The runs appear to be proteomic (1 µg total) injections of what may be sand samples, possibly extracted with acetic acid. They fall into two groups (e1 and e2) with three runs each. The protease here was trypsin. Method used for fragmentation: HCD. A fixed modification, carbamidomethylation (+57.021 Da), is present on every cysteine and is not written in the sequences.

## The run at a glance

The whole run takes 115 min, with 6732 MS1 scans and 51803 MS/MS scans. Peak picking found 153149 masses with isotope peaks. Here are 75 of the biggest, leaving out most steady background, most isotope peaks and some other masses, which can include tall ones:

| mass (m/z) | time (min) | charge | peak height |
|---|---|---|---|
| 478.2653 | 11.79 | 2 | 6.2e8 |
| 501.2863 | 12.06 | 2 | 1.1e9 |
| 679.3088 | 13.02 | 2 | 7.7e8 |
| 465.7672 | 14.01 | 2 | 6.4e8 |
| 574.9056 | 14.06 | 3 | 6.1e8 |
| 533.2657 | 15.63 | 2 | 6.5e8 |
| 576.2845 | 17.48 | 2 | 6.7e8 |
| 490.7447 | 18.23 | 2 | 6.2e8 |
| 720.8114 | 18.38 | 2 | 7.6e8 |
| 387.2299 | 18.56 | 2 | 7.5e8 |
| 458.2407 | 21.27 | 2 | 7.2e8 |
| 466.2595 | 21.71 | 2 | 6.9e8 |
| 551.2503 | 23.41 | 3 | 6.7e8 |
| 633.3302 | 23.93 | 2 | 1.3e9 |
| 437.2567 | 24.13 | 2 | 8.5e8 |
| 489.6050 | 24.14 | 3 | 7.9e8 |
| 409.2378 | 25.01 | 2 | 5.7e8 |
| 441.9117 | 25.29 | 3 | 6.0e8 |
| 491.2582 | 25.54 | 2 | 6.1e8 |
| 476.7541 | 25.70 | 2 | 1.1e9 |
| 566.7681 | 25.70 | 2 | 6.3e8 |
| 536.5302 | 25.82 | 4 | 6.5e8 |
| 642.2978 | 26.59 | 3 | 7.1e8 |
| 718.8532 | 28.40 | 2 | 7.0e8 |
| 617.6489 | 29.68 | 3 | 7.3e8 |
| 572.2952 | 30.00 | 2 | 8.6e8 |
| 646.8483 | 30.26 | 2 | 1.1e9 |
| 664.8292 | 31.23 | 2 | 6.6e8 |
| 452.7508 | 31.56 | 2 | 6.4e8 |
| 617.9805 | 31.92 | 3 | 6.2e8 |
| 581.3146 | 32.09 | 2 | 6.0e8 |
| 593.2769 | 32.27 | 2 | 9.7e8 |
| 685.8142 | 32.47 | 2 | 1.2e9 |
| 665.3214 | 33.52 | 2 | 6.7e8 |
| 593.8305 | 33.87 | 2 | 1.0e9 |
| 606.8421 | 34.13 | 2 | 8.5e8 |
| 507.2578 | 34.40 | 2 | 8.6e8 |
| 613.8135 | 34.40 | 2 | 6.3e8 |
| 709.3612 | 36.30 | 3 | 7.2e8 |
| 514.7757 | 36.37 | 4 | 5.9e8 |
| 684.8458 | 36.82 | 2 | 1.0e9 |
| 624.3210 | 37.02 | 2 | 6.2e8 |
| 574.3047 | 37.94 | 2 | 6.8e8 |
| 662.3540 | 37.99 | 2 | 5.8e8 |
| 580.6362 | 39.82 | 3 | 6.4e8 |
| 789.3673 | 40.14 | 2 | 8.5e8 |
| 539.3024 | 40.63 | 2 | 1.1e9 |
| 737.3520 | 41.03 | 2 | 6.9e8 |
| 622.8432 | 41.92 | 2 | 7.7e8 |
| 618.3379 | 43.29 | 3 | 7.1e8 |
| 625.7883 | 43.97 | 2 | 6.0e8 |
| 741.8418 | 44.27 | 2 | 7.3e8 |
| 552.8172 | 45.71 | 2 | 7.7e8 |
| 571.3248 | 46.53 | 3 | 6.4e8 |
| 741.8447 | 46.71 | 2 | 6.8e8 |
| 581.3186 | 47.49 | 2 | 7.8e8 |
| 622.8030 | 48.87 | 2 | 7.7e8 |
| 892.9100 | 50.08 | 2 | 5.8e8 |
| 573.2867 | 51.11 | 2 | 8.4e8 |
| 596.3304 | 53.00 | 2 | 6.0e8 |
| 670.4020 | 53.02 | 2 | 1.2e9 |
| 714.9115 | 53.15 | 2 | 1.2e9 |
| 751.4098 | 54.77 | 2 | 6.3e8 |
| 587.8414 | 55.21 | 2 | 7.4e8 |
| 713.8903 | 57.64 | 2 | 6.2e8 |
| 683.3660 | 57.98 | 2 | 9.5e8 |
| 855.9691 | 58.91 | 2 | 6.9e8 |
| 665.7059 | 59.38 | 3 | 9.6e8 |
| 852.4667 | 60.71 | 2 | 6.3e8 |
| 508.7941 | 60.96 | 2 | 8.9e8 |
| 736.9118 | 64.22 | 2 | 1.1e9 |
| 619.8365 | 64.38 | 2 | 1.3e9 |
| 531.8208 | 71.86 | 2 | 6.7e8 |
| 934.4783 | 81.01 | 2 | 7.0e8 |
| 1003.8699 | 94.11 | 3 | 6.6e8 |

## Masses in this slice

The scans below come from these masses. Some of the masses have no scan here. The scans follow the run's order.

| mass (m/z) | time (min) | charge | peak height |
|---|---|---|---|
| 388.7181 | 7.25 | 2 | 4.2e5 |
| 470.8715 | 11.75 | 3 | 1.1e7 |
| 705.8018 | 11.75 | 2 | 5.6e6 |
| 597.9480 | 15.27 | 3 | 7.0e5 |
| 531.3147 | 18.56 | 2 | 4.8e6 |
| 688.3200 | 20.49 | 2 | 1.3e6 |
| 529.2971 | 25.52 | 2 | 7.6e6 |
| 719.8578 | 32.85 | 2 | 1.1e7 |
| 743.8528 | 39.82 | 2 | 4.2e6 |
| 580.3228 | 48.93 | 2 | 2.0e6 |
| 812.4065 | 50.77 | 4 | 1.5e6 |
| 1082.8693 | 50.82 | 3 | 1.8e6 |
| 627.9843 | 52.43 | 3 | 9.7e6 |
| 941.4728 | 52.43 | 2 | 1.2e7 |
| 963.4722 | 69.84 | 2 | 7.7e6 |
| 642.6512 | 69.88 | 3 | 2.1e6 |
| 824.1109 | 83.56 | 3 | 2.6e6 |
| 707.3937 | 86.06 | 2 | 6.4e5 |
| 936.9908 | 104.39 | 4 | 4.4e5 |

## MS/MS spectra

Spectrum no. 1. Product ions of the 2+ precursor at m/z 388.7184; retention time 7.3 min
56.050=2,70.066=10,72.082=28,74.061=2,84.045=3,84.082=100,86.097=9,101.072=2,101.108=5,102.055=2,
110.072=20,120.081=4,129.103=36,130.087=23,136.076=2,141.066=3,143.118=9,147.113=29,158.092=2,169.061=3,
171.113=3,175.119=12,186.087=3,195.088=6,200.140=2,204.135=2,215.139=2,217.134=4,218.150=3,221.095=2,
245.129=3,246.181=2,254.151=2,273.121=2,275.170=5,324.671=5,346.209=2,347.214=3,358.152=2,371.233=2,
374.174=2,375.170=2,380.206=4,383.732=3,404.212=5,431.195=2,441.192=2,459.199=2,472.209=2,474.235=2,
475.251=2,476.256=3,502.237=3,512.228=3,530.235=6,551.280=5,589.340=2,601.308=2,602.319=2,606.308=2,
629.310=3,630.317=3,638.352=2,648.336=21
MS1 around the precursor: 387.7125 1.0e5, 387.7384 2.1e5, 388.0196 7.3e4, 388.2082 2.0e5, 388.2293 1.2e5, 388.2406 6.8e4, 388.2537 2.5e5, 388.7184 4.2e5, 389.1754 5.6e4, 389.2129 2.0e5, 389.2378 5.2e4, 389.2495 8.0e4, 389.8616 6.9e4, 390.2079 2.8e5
Assignments: 147.113 y1 +K | 218.150 y2 +A | 275.170 y3 +G | 404.212 y4 +E | 551.280 y5 +F | 648.336 y6 +P | 324.671 y6²⁺ | 630.317 b6 | 129.103 y1-H2O | 130.087 y1-NH3 | 200.140 y2-H2O | 101.108 a1 | 380.206 p-NH3²⁺ | 431.195 internal PFEG | 70.066 Imm-P | 84.045 Imm-E-H2O | 84.082 Imm-K-NH3 | 102.055 Imm-E | 120.081 Imm-F
Best hit: KPFEGAK [very high]

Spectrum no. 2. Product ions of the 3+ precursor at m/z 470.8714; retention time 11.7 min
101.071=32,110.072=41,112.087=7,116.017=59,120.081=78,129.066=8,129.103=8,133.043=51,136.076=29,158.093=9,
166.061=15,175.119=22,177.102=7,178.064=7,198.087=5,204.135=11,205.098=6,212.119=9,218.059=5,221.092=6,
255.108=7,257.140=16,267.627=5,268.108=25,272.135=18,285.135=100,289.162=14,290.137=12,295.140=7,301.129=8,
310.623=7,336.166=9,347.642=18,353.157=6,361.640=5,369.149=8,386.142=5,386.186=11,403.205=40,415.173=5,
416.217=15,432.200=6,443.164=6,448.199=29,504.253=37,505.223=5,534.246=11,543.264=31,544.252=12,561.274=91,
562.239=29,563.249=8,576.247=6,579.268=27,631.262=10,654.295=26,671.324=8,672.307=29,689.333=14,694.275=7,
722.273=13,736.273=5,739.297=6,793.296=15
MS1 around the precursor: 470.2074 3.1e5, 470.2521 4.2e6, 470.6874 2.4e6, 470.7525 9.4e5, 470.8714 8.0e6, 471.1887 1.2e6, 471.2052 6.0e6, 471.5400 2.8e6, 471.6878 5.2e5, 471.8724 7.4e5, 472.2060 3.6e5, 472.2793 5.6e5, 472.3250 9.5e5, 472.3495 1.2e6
Assignments: 175.119 y1 +R | 289.162 y2 +N | 403.205 y3 +N | 504.253 y4 +T | 561.274 y5 +G | 689.333 y6 +Q | 285.135 b2 +FH | 448.199 b3 +Y | 505.223 b4 +G | 562.239 b5 +G | 722.273 b6 +C | 361.640 b6²⁺ | 158.093 y1-NH3 | 272.135 y2-NH3 | 543.264 y5-H2O | 544.252 y5-NH3 | 671.324 y6-H2O | 672.307 y6-NH3 | 336.166 y6-H2O²⁺ | 257.140 a2 | 534.246 a5 | 694.275 a6 | 218.059 internal GC | 221.092 internal YG | 301.129 internal HY | 415.173 internal HYGG | 101.071 Imm-Q | 110.072 Imm-H | 112.087 Imm-R-NH3 | 120.081 Imm-F | 133.043 Imm-C(cam) | 136.076 Imm-Y
Best hit: FHYGGCQGTNNR [very high]
Looks chimeric with: FGCCPDGK [z=2] - 204.135 y2 | 205.098 b2 | 416.217 y4 | 576.247 y5 | 736.273 y6 | 793.296 y7

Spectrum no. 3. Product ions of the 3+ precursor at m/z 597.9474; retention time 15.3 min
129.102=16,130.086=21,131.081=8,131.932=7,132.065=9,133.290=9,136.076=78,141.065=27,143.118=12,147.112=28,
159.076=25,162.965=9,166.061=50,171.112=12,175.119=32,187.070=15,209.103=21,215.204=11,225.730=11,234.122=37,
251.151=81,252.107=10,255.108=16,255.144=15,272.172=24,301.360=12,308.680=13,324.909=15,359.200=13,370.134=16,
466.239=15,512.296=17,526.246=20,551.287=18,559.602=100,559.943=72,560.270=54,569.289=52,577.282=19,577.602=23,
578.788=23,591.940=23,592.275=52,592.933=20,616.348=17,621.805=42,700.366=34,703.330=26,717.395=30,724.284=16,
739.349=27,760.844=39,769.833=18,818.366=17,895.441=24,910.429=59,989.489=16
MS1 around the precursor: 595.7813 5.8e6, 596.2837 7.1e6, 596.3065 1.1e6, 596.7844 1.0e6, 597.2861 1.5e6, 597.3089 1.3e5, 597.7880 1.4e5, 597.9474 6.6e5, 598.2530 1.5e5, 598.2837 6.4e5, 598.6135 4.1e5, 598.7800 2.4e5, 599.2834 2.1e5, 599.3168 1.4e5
Assignments: 175.119 y1 +R | 272.172 y2 +P | 616.348 y5 +STR | 308.680 y5²⁺ | 717.395 y6 +T | 359.200 y6²⁺ | 621.805 y11²⁺ | 703.330 y12²⁺ +Y | 559.602 y14³⁺ +RD | 724.284 b6 | 760.844 b13²⁺ | 255.144 y2-NH3 | 512.296 y4-NH3 | 700.366 y6-NH3 | 569.289 y10-H2O²⁺ | 255.108 b2-NH3 | 370.134 b3-NH3 | 591.940 p-H2O³⁺ | 592.275 p-NH3³⁺ | 136.076 Imm-Y
Best hit: DRDYSSTSYTSTRPR [very high]

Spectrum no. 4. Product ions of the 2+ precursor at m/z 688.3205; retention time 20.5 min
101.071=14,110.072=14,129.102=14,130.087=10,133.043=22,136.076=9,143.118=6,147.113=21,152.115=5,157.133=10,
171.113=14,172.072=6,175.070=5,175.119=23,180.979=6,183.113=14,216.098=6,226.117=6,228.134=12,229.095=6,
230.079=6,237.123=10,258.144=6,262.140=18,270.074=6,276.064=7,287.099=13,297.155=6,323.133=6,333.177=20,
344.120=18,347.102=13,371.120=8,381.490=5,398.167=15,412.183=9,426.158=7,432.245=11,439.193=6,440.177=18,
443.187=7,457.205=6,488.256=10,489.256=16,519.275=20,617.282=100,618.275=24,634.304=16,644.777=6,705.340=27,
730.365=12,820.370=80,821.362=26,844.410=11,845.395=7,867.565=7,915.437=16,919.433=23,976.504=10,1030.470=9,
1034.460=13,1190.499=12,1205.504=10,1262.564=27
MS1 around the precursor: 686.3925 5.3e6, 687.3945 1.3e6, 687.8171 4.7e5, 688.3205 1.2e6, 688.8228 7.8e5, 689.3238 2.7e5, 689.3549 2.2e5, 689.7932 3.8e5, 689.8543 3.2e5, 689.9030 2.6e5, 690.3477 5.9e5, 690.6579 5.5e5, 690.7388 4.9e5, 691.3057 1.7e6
Assignments: 147.113 y1 +K | 262.140 y2 +D | 333.177 y3 +A | 432.245 y4 +V | 519.275 y5 +S | 634.304 y6 +D | 705.340 y7 +A | 820.370 y8 +D | 919.433 y9 +V | 1034.460 y10 +D | 1262.564 y13 +GGN | 171.113 b2 +IG | 228.134 b3 +G | 457.205 b5 +ND | 129.102 y1-H2O | 130.087 y1-NH3 | 617.282 y6-NH3 | 439.193 b5-H2O | 440.177 b5-NH3 | 143.118 a2 | 172.072 internal GN | 229.095 internal GGN | 230.079 internal ND | 258.144 internal SVA | 287.099 internal GND | 344.120 internal GGND
Best hit: IGGNDVDADSVADK [very high]

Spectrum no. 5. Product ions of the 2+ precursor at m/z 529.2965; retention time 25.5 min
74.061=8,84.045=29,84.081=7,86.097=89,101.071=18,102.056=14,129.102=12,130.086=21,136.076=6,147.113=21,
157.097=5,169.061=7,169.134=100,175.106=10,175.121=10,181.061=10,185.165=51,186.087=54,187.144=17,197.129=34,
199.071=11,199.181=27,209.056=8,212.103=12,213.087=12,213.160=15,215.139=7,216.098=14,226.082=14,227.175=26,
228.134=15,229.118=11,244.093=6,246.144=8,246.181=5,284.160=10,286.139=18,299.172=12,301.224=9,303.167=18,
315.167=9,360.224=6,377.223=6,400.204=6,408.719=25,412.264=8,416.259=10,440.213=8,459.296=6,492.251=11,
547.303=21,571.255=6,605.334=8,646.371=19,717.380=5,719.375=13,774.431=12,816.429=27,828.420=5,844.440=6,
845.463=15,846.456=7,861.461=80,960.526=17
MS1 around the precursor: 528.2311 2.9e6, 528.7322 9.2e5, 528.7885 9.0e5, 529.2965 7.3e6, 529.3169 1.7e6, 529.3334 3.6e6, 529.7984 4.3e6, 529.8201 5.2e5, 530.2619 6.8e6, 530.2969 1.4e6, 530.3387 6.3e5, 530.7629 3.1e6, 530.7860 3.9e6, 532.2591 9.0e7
Assignments: 175.121 y1 +R | 416.259 y4 +IGA | 547.303 y5 +M | 646.371 y6 +V | 774.431 y7 +Q | 861.461 y8 +S | 960.526 y9 +V | 197.129 b2 +PV | 284.160 b3 +S | 844.440 y8-NH3 | 169.134 a2 | 315.167 internal VSQ | 84.045 Imm-Q-NH3 | 86.097 Imm-L/I | 101.071 Imm-Q
Best hit: PVSQVMIGAR [high]
Looks chimeric with: ENPNIDMVK [z=2] - 147.113 y1 | 244.093 b2 | 246.181 y2 | 377.223 y3 | 492.251 y4 | 605.334 y5 | 719.375 y6 | 816.429 y7

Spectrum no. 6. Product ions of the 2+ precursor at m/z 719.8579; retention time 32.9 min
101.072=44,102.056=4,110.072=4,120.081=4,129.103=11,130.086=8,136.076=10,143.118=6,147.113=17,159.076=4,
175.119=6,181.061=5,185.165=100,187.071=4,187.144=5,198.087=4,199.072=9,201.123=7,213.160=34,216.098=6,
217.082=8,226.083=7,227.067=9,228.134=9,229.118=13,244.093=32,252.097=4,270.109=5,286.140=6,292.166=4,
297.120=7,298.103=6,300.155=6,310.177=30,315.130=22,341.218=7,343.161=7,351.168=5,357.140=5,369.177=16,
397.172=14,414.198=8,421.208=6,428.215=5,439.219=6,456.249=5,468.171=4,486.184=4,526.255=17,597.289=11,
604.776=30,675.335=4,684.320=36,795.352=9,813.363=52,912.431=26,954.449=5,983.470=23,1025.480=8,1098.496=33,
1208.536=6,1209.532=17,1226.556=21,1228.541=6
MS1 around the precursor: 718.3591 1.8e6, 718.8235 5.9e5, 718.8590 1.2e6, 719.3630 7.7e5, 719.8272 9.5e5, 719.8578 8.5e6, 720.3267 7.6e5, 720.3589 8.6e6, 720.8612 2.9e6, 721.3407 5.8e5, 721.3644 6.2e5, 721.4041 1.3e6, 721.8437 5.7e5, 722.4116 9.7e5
Assignments: 147.113 y1 +K | 310.177 y2 +Y | 439.219 y3 +E | 526.255 y4 +S | 597.289 y5 +A | 684.320 y6 +S | 813.363 y7 +E | 912.431 y8 +V | 983.470 y9 +A | 1098.496 y10 +D | 1226.556 y11 +Q | 213.160 b2 +LV | 341.218 b3 +Q | 456.249 b4 +D | 129.103 y1-H2O | 130.086 y1-NH3 | 292.166 y2-H2O | 421.208 y3-H2O | 795.352 y7-H2O | 1208.536 y11-H2O | 1209.532 y11-NH3 | 604.776 y11-H2O²⁺ | 185.165 a2 | 159.076 internal SA | 187.071 internal DA | 199.072 internal ES-H2O | 201.123 internal VE-CO | 216.098 internal QD-CO | 217.082 internal ES | 228.134 internal VQ | 229.118 internal VE | 244.093 internal QD | 286.140 internal DAV | 300.155 internal AVE | 315.130 internal QDA | 343.161 internal VQD | 414.198 internal VQDA | 101.072 Imm-Q | 102.056 Imm-E | 136.076 Imm-Y
Best hit: LVQDAVESASEYK [very high]

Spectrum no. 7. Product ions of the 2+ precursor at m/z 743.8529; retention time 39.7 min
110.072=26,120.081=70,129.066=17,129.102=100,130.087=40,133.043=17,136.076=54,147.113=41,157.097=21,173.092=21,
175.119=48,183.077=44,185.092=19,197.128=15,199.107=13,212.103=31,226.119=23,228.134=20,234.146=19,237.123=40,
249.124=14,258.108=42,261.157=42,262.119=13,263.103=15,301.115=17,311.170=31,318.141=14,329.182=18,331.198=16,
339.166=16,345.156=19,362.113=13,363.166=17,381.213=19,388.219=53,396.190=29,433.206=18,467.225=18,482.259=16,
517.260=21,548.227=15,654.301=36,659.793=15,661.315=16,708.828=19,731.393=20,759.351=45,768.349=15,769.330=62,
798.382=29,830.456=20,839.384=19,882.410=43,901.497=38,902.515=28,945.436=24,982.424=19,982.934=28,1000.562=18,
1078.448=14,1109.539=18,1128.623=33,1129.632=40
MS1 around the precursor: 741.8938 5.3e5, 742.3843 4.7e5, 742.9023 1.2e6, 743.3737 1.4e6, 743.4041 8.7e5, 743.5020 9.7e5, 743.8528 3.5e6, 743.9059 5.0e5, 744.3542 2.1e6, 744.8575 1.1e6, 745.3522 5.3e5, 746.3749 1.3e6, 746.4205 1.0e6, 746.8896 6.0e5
Assignments: 147.113 y1 +K | 261.157 y2 +N | 433.206 y4 +GD | 548.227 y5 +D | 661.315 y6 +L | 798.382 y7 +H | 945.436 y8 +F | 129.066 b2 +AG | 301.115 b4 +GD | 129.102 y1-H2O | 130.087 y1-NH3 | 110.072 Imm-H | 120.081 Imm-F
Best hit: AGGDQIFHLDGDNK [very high]

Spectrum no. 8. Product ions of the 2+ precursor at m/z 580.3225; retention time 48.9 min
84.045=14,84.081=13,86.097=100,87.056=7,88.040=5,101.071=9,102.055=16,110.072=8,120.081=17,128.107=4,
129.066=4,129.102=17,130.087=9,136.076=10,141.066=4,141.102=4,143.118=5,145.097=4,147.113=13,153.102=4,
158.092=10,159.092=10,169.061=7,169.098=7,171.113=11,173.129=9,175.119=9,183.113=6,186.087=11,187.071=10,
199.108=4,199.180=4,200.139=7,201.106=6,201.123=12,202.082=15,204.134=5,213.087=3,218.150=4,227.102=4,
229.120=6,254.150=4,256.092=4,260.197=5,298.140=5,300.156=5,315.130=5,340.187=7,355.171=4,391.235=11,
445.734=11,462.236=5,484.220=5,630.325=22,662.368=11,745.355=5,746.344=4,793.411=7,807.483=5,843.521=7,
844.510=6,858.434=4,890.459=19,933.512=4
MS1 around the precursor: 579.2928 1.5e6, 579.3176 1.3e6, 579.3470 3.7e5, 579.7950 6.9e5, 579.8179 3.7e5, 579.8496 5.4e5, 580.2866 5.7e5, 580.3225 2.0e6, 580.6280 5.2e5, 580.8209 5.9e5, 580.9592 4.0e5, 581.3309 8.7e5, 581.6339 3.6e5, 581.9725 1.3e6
Assignments: 175.119 y1 +R | 662.368 y5 | 793.411 y6 +M | 890.459 y7 +P | 445.734 y7²⁺ | 171.113 b2 +LG | 158.092 y1-NH3 | 153.102 b2-H2O | 143.118 a2 | 254.150 internal GVP | 86.097 Imm-L/I
Best hit: LGVPMTCIIR [very high]
Looks chimeric with: EGLLDPAWEK [z=2] - 147.113 y1 | 187.071 b2 | 300.156 b3 | 462.236 y3 | 630.325 y5 | 745.355 y6 | 858.434 y7

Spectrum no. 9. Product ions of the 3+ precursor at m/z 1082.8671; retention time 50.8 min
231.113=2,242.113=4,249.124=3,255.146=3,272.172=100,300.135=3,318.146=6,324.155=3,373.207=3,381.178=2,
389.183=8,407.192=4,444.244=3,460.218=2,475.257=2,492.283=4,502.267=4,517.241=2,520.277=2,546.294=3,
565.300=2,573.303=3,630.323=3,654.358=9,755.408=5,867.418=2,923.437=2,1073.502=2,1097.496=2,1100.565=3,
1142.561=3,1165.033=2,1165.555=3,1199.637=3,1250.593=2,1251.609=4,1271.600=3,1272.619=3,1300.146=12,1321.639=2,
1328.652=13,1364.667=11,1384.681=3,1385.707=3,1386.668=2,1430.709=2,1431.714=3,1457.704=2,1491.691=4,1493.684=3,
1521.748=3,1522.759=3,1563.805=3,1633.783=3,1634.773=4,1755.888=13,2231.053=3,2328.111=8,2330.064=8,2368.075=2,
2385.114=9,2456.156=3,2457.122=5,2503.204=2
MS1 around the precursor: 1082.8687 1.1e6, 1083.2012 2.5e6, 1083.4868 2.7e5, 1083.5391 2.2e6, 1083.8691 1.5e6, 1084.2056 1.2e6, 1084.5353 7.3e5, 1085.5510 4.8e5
Assignments: 272.172 y2 +PR | 654.358 y6 | 755.408 y7 +T | 1142.561 y10 +CQV | 1271.600 y11 +E | 1384.681 y12 +L | 1521.748 y13 +H | 1251.609 y22²⁺ | 1300.146 y23²⁺ +P | 1328.652 y24²⁺ +G | 249.124 b2 +FT | 407.192 b4 +SA | 520.277 b5 +L | 1430.709 b27²⁺ | 255.146 y2-NH3 | 1073.502 y19-NH3²⁺ | 231.113 b2-H2O | 318.146 b3-H2O | 389.183 b4-H2O | 502.267 b5-H2O | 573.303 b6-H2O | 630.323 b7-H2O | 923.437 b18-NH3²⁺ | 1386.668 b26-NH3²⁺ | 492.283 a5 | 324.155 internal PPE | 373.207 internal TSAL | 381.178 internal GPPE | 565.300 internal PPELQ | 1522.759 y13 iso1
Best hit: FTSALAGPPELQEGQQAHLECQVTPVADPR [high]

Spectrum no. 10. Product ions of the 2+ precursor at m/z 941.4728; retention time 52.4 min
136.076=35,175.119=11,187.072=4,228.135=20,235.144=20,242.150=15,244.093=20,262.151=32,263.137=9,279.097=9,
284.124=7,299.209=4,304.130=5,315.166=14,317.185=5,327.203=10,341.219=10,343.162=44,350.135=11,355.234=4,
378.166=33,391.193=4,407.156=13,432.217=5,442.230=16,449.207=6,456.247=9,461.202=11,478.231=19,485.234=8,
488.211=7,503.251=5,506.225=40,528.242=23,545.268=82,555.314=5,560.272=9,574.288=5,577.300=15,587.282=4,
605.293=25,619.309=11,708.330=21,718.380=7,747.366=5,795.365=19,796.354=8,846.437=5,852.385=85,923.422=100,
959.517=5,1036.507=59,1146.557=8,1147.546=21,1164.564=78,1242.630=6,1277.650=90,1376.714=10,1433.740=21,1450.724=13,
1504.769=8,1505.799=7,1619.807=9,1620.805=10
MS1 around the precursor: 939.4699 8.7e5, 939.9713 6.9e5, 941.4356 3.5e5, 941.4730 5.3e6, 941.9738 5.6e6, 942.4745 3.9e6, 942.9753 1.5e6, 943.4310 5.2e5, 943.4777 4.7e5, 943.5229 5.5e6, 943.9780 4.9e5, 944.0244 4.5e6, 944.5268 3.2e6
Assignments: 175.119 y1 +R | 262.151 y2 +S | 391.193 y3 +E | 545.268 y5 +PG | 708.330 y6 +Y | 795.365 y7 +S | 852.385 y8 +G | 923.422 y9 +A | 1036.507 y10 +L | 1164.564 y11 +Q | 1277.650 y12 +I | 1376.714 y13 +V | 1433.740 y14 +G | 1504.769 y15 +A | 1619.807 y16 +D | 263.137 b2 +VY | 378.166 b3 +D | 449.207 b4 +A | 506.225 b5 +G | 605.293 b6 +V | 718.380 b7 +I | 846.437 b8 +Q | 959.517 b9 +L | 1620.805 b16 | 528.242 y5-NH3 | 1146.557 y11-H2O | 1147.546 y11-NH3 | 488.211 b5-H2O | 587.282 b6-H2O | 235.144 a2 | 478.231 a5 | 577.300 a6 | 187.072 internal DA | 228.135 internal AGV | 242.150 internal IQ | 244.093 internal DAG | 279.097 internal YD | 284.124 internal PGE | 341.219 internal VIQ | 343.162 internal DAGV | 350.135 internal YDA | 355.234 internal IQL | 407.156 internal YDAG | 136.076 Imm-Y
Best hit: VYDAGVIQLAGSYPGESR [very high]

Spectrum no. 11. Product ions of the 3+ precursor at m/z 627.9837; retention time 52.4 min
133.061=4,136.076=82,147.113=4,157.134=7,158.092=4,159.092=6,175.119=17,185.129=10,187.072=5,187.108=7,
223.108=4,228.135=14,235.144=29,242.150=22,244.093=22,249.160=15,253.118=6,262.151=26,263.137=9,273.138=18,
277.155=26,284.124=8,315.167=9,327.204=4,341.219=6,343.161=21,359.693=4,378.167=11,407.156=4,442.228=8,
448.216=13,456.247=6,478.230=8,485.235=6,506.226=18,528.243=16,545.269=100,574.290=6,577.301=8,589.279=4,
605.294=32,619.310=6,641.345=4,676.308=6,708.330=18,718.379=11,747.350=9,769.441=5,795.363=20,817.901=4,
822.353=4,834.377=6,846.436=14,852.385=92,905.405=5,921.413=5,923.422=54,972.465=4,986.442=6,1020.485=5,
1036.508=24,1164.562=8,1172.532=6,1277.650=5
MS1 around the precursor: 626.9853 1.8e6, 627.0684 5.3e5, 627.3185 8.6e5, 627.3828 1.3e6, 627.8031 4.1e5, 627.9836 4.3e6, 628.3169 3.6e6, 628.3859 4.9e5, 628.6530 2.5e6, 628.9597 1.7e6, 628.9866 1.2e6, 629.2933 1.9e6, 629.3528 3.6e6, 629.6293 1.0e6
The same neutral mass as scan 10, at another charge and at about the same time. Recurring here: scan 10's y5, y6, y7, y8, y9, y10, y11 and y12.
Assignments: 175.119 y1 +R | 262.151 y2 +S | 448.216 y4 +GE | 545.269 y5 +P | 273.138 y5²⁺ | 708.330 y6 +Y | 795.363 y7 +S | 852.385 y8 +G | 923.422 y9 +A | 1036.508 y10 +L | 1164.562 y11 +Q | 1277.650 y12 +I | 263.137 b2 +VY | 378.167 b3 +D | 506.226 b5 +AG | 605.294 b6 +V | 718.379 b7 +I | 846.436 b8 +Q | 158.092 y1-NH3 | 528.243 y5-NH3 | 834.377 y8-H2O | 905.405 y9-H2O | 235.144 a2 | 478.230 a5 | 577.301 a6 | 157.134 internal LA-CO | 185.129 internal LA | 187.072 internal DA | 228.135 internal AGV | 242.150 internal IQ | 244.093 internal DAG | 284.124 internal PGE | 341.219 internal VIQ | 343.161 internal DAGV | 407.156 internal YDAG | 136.076 Imm-Y
Best hit: VYDAGVIQLAGSYPGESR [very high]

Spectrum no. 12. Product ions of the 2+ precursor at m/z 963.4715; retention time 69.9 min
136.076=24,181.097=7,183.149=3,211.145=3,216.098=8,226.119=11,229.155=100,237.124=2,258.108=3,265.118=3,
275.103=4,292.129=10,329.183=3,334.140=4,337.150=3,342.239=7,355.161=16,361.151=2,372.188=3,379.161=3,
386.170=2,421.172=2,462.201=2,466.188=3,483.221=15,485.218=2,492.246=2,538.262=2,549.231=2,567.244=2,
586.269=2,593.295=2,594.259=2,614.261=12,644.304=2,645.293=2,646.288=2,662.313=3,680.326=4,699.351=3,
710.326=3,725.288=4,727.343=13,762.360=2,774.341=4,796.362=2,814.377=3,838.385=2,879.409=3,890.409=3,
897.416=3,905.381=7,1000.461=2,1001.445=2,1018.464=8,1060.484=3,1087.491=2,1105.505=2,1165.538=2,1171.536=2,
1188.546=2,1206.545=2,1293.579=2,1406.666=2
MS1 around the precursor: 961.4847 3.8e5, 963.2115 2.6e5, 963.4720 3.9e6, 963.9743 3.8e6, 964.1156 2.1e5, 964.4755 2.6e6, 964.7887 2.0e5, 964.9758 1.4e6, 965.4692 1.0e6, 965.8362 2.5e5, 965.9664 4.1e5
Assignments: 229.155 y2 +PL | 342.239 y3 +L | 292.129 b2 +YQ | 646.288 b5 +PQE | 774.341 b6 +Q | 905.381 b7 +M | 1018.464 b8 +L | 1105.505 b9 +S | 1206.545 b10 +T | 211.145 y2-H2O | 275.103 b2-NH3 | 1000.461 b8-H2O | 1001.445 b8-NH3 | 1087.491 b9-H2O | 1188.546 b10-H2O | 216.098 internal SQ | 226.119 internal QP | 237.124 internal TY-CO | 258.108 internal QE | 265.118 internal TY | 329.183 internal SQL | 337.150 internal PQE-H2O | 355.161 internal PQE | 361.151 internal YSQ-H2O | 379.161 internal YSQ | 386.170 internal QEQ | 483.221 internal QPQE | 492.246 internal YSQL | 614.261 internal PQEQM | 727.343 internal PQEQML | 136.076 Imm-Y
Best hit: YQPQEQMLSTYSQLPL [very high]

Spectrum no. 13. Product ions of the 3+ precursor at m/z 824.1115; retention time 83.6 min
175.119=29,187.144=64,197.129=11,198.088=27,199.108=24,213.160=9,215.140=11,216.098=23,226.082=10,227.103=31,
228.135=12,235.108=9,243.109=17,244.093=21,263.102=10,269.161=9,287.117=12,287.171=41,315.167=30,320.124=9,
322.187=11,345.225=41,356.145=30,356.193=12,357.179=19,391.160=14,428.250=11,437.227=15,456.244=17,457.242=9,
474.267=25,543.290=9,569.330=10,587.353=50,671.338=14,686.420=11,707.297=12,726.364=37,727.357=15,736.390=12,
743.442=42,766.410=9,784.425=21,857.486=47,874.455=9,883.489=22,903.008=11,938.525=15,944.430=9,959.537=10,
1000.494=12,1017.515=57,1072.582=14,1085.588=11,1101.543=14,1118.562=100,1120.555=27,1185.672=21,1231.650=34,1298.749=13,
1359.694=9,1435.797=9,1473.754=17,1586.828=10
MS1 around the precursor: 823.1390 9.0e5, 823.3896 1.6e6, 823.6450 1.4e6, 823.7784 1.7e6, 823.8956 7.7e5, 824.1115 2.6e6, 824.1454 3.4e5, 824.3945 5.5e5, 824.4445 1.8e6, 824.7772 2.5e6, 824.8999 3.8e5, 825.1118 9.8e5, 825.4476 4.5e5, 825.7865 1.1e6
Assignments: 175.119 y1 +R | 345.225 y3 +GI | 474.267 y4 +E | 587.353 y5 +L | 686.420 y6 +V | 743.442 y7 +G | 857.486 y8 +N | 1017.515 y9 +C | 1118.562 y10 +T | 1231.650 y11 +L | 1473.754 y13 +NQ | 1586.828 y14 +L | 216.098 b3 +ASG | 315.167 b4 +V | 428.250 b5 +I | 671.338 b8 +DAG | 784.425 b9 +L | 883.489 b10 +V | 457.242 y4-NH3 | 1000.494 y9-NH3 | 1101.543 y10-NH3 | 198.088 b3-H2O | 766.410 b9-H2O | 287.171 a4 | 187.144 internal LT-CO | 197.129 internal LT-H2O | 213.160 internal VI | 215.140 internal LT | 228.135 internal LN | 243.109 internal NQ | 244.093 internal DAG | 356.193 internal LNQ | 357.179 internal IDAG
Best hit: ASGVIDAGLVLNQLTCNGVLEGIR via the M+1 peak [very high]

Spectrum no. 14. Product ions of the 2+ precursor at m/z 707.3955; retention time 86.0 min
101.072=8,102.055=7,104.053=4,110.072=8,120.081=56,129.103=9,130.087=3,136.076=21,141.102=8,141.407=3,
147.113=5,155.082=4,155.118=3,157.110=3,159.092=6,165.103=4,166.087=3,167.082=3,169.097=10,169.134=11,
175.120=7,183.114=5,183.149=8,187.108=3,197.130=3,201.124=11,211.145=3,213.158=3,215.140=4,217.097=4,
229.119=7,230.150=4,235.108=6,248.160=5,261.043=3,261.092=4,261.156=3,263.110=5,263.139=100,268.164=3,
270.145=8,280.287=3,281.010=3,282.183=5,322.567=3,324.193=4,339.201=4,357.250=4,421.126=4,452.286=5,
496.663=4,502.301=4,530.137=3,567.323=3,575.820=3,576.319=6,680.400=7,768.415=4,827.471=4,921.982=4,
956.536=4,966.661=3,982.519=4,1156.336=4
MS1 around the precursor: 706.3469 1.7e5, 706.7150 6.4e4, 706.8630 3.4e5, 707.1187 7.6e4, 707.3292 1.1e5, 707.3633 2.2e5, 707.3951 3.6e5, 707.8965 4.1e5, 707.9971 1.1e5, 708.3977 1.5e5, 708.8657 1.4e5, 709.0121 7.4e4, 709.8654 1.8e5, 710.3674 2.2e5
Assignments: none
Best hit: unknown

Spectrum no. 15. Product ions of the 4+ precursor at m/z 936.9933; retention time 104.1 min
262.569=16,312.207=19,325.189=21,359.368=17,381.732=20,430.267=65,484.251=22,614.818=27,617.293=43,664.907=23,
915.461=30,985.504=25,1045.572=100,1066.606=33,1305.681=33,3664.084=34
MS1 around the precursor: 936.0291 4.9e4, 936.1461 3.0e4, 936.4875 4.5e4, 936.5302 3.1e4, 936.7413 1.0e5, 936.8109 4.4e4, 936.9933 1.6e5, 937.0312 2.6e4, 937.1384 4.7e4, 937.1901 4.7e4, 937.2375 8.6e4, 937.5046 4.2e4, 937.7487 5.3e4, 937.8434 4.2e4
Assignments: 430.267 y4 | 1045.572 y9 | 617.293 b5 | 985.504 b9 | 614.818 b12²⁺ +VGS | 484.251 b9-H2O²⁺ | 325.189 internal PVQ
Best hit: KIEDMPISAVGSDVLATIEDQILQMPVQYQPSVK via the M+2 peak [low]

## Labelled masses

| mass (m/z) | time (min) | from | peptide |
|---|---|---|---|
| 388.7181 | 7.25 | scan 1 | KPFEGAK |
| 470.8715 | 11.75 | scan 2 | FHYGGCQGTNNR |
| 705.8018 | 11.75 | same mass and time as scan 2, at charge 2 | FHYGGCQGTNNR |
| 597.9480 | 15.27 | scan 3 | DRDYSSTSYTSTRPR |
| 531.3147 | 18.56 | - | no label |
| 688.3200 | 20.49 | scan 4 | IGGNDVDADSVADK |
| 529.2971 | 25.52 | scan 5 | PVSQVMIGAR |
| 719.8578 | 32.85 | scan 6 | LVQDAVESASEYK |
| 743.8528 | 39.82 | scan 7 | AGGDQIFHLDGDNK |
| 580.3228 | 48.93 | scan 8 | LGVPMTCIIR |
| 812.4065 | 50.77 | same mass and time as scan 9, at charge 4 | FTSALAGPPELQEGQQAHLECQVTPVADPR |
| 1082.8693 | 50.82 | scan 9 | FTSALAGPPELQEGQQAHLECQVTPVADPR |
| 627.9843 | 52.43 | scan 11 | VYDAGVIQLAGSYPGESR |
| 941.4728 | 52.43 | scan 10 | VYDAGVIQLAGSYPGESR |
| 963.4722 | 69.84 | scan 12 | YQPQEQMLSTYSQLPL |
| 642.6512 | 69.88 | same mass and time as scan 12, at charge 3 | YQPQEQMLSTYSQLPL |
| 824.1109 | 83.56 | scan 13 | ASGVIDAGLVLNQLTCNGVLEGIR via the M+1 peak |
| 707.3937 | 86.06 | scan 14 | no label |
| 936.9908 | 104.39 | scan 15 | KIEDMPISAVGSDVLATIEDQILQMPVQYQPSVK via the M+2 peak (uncertain) |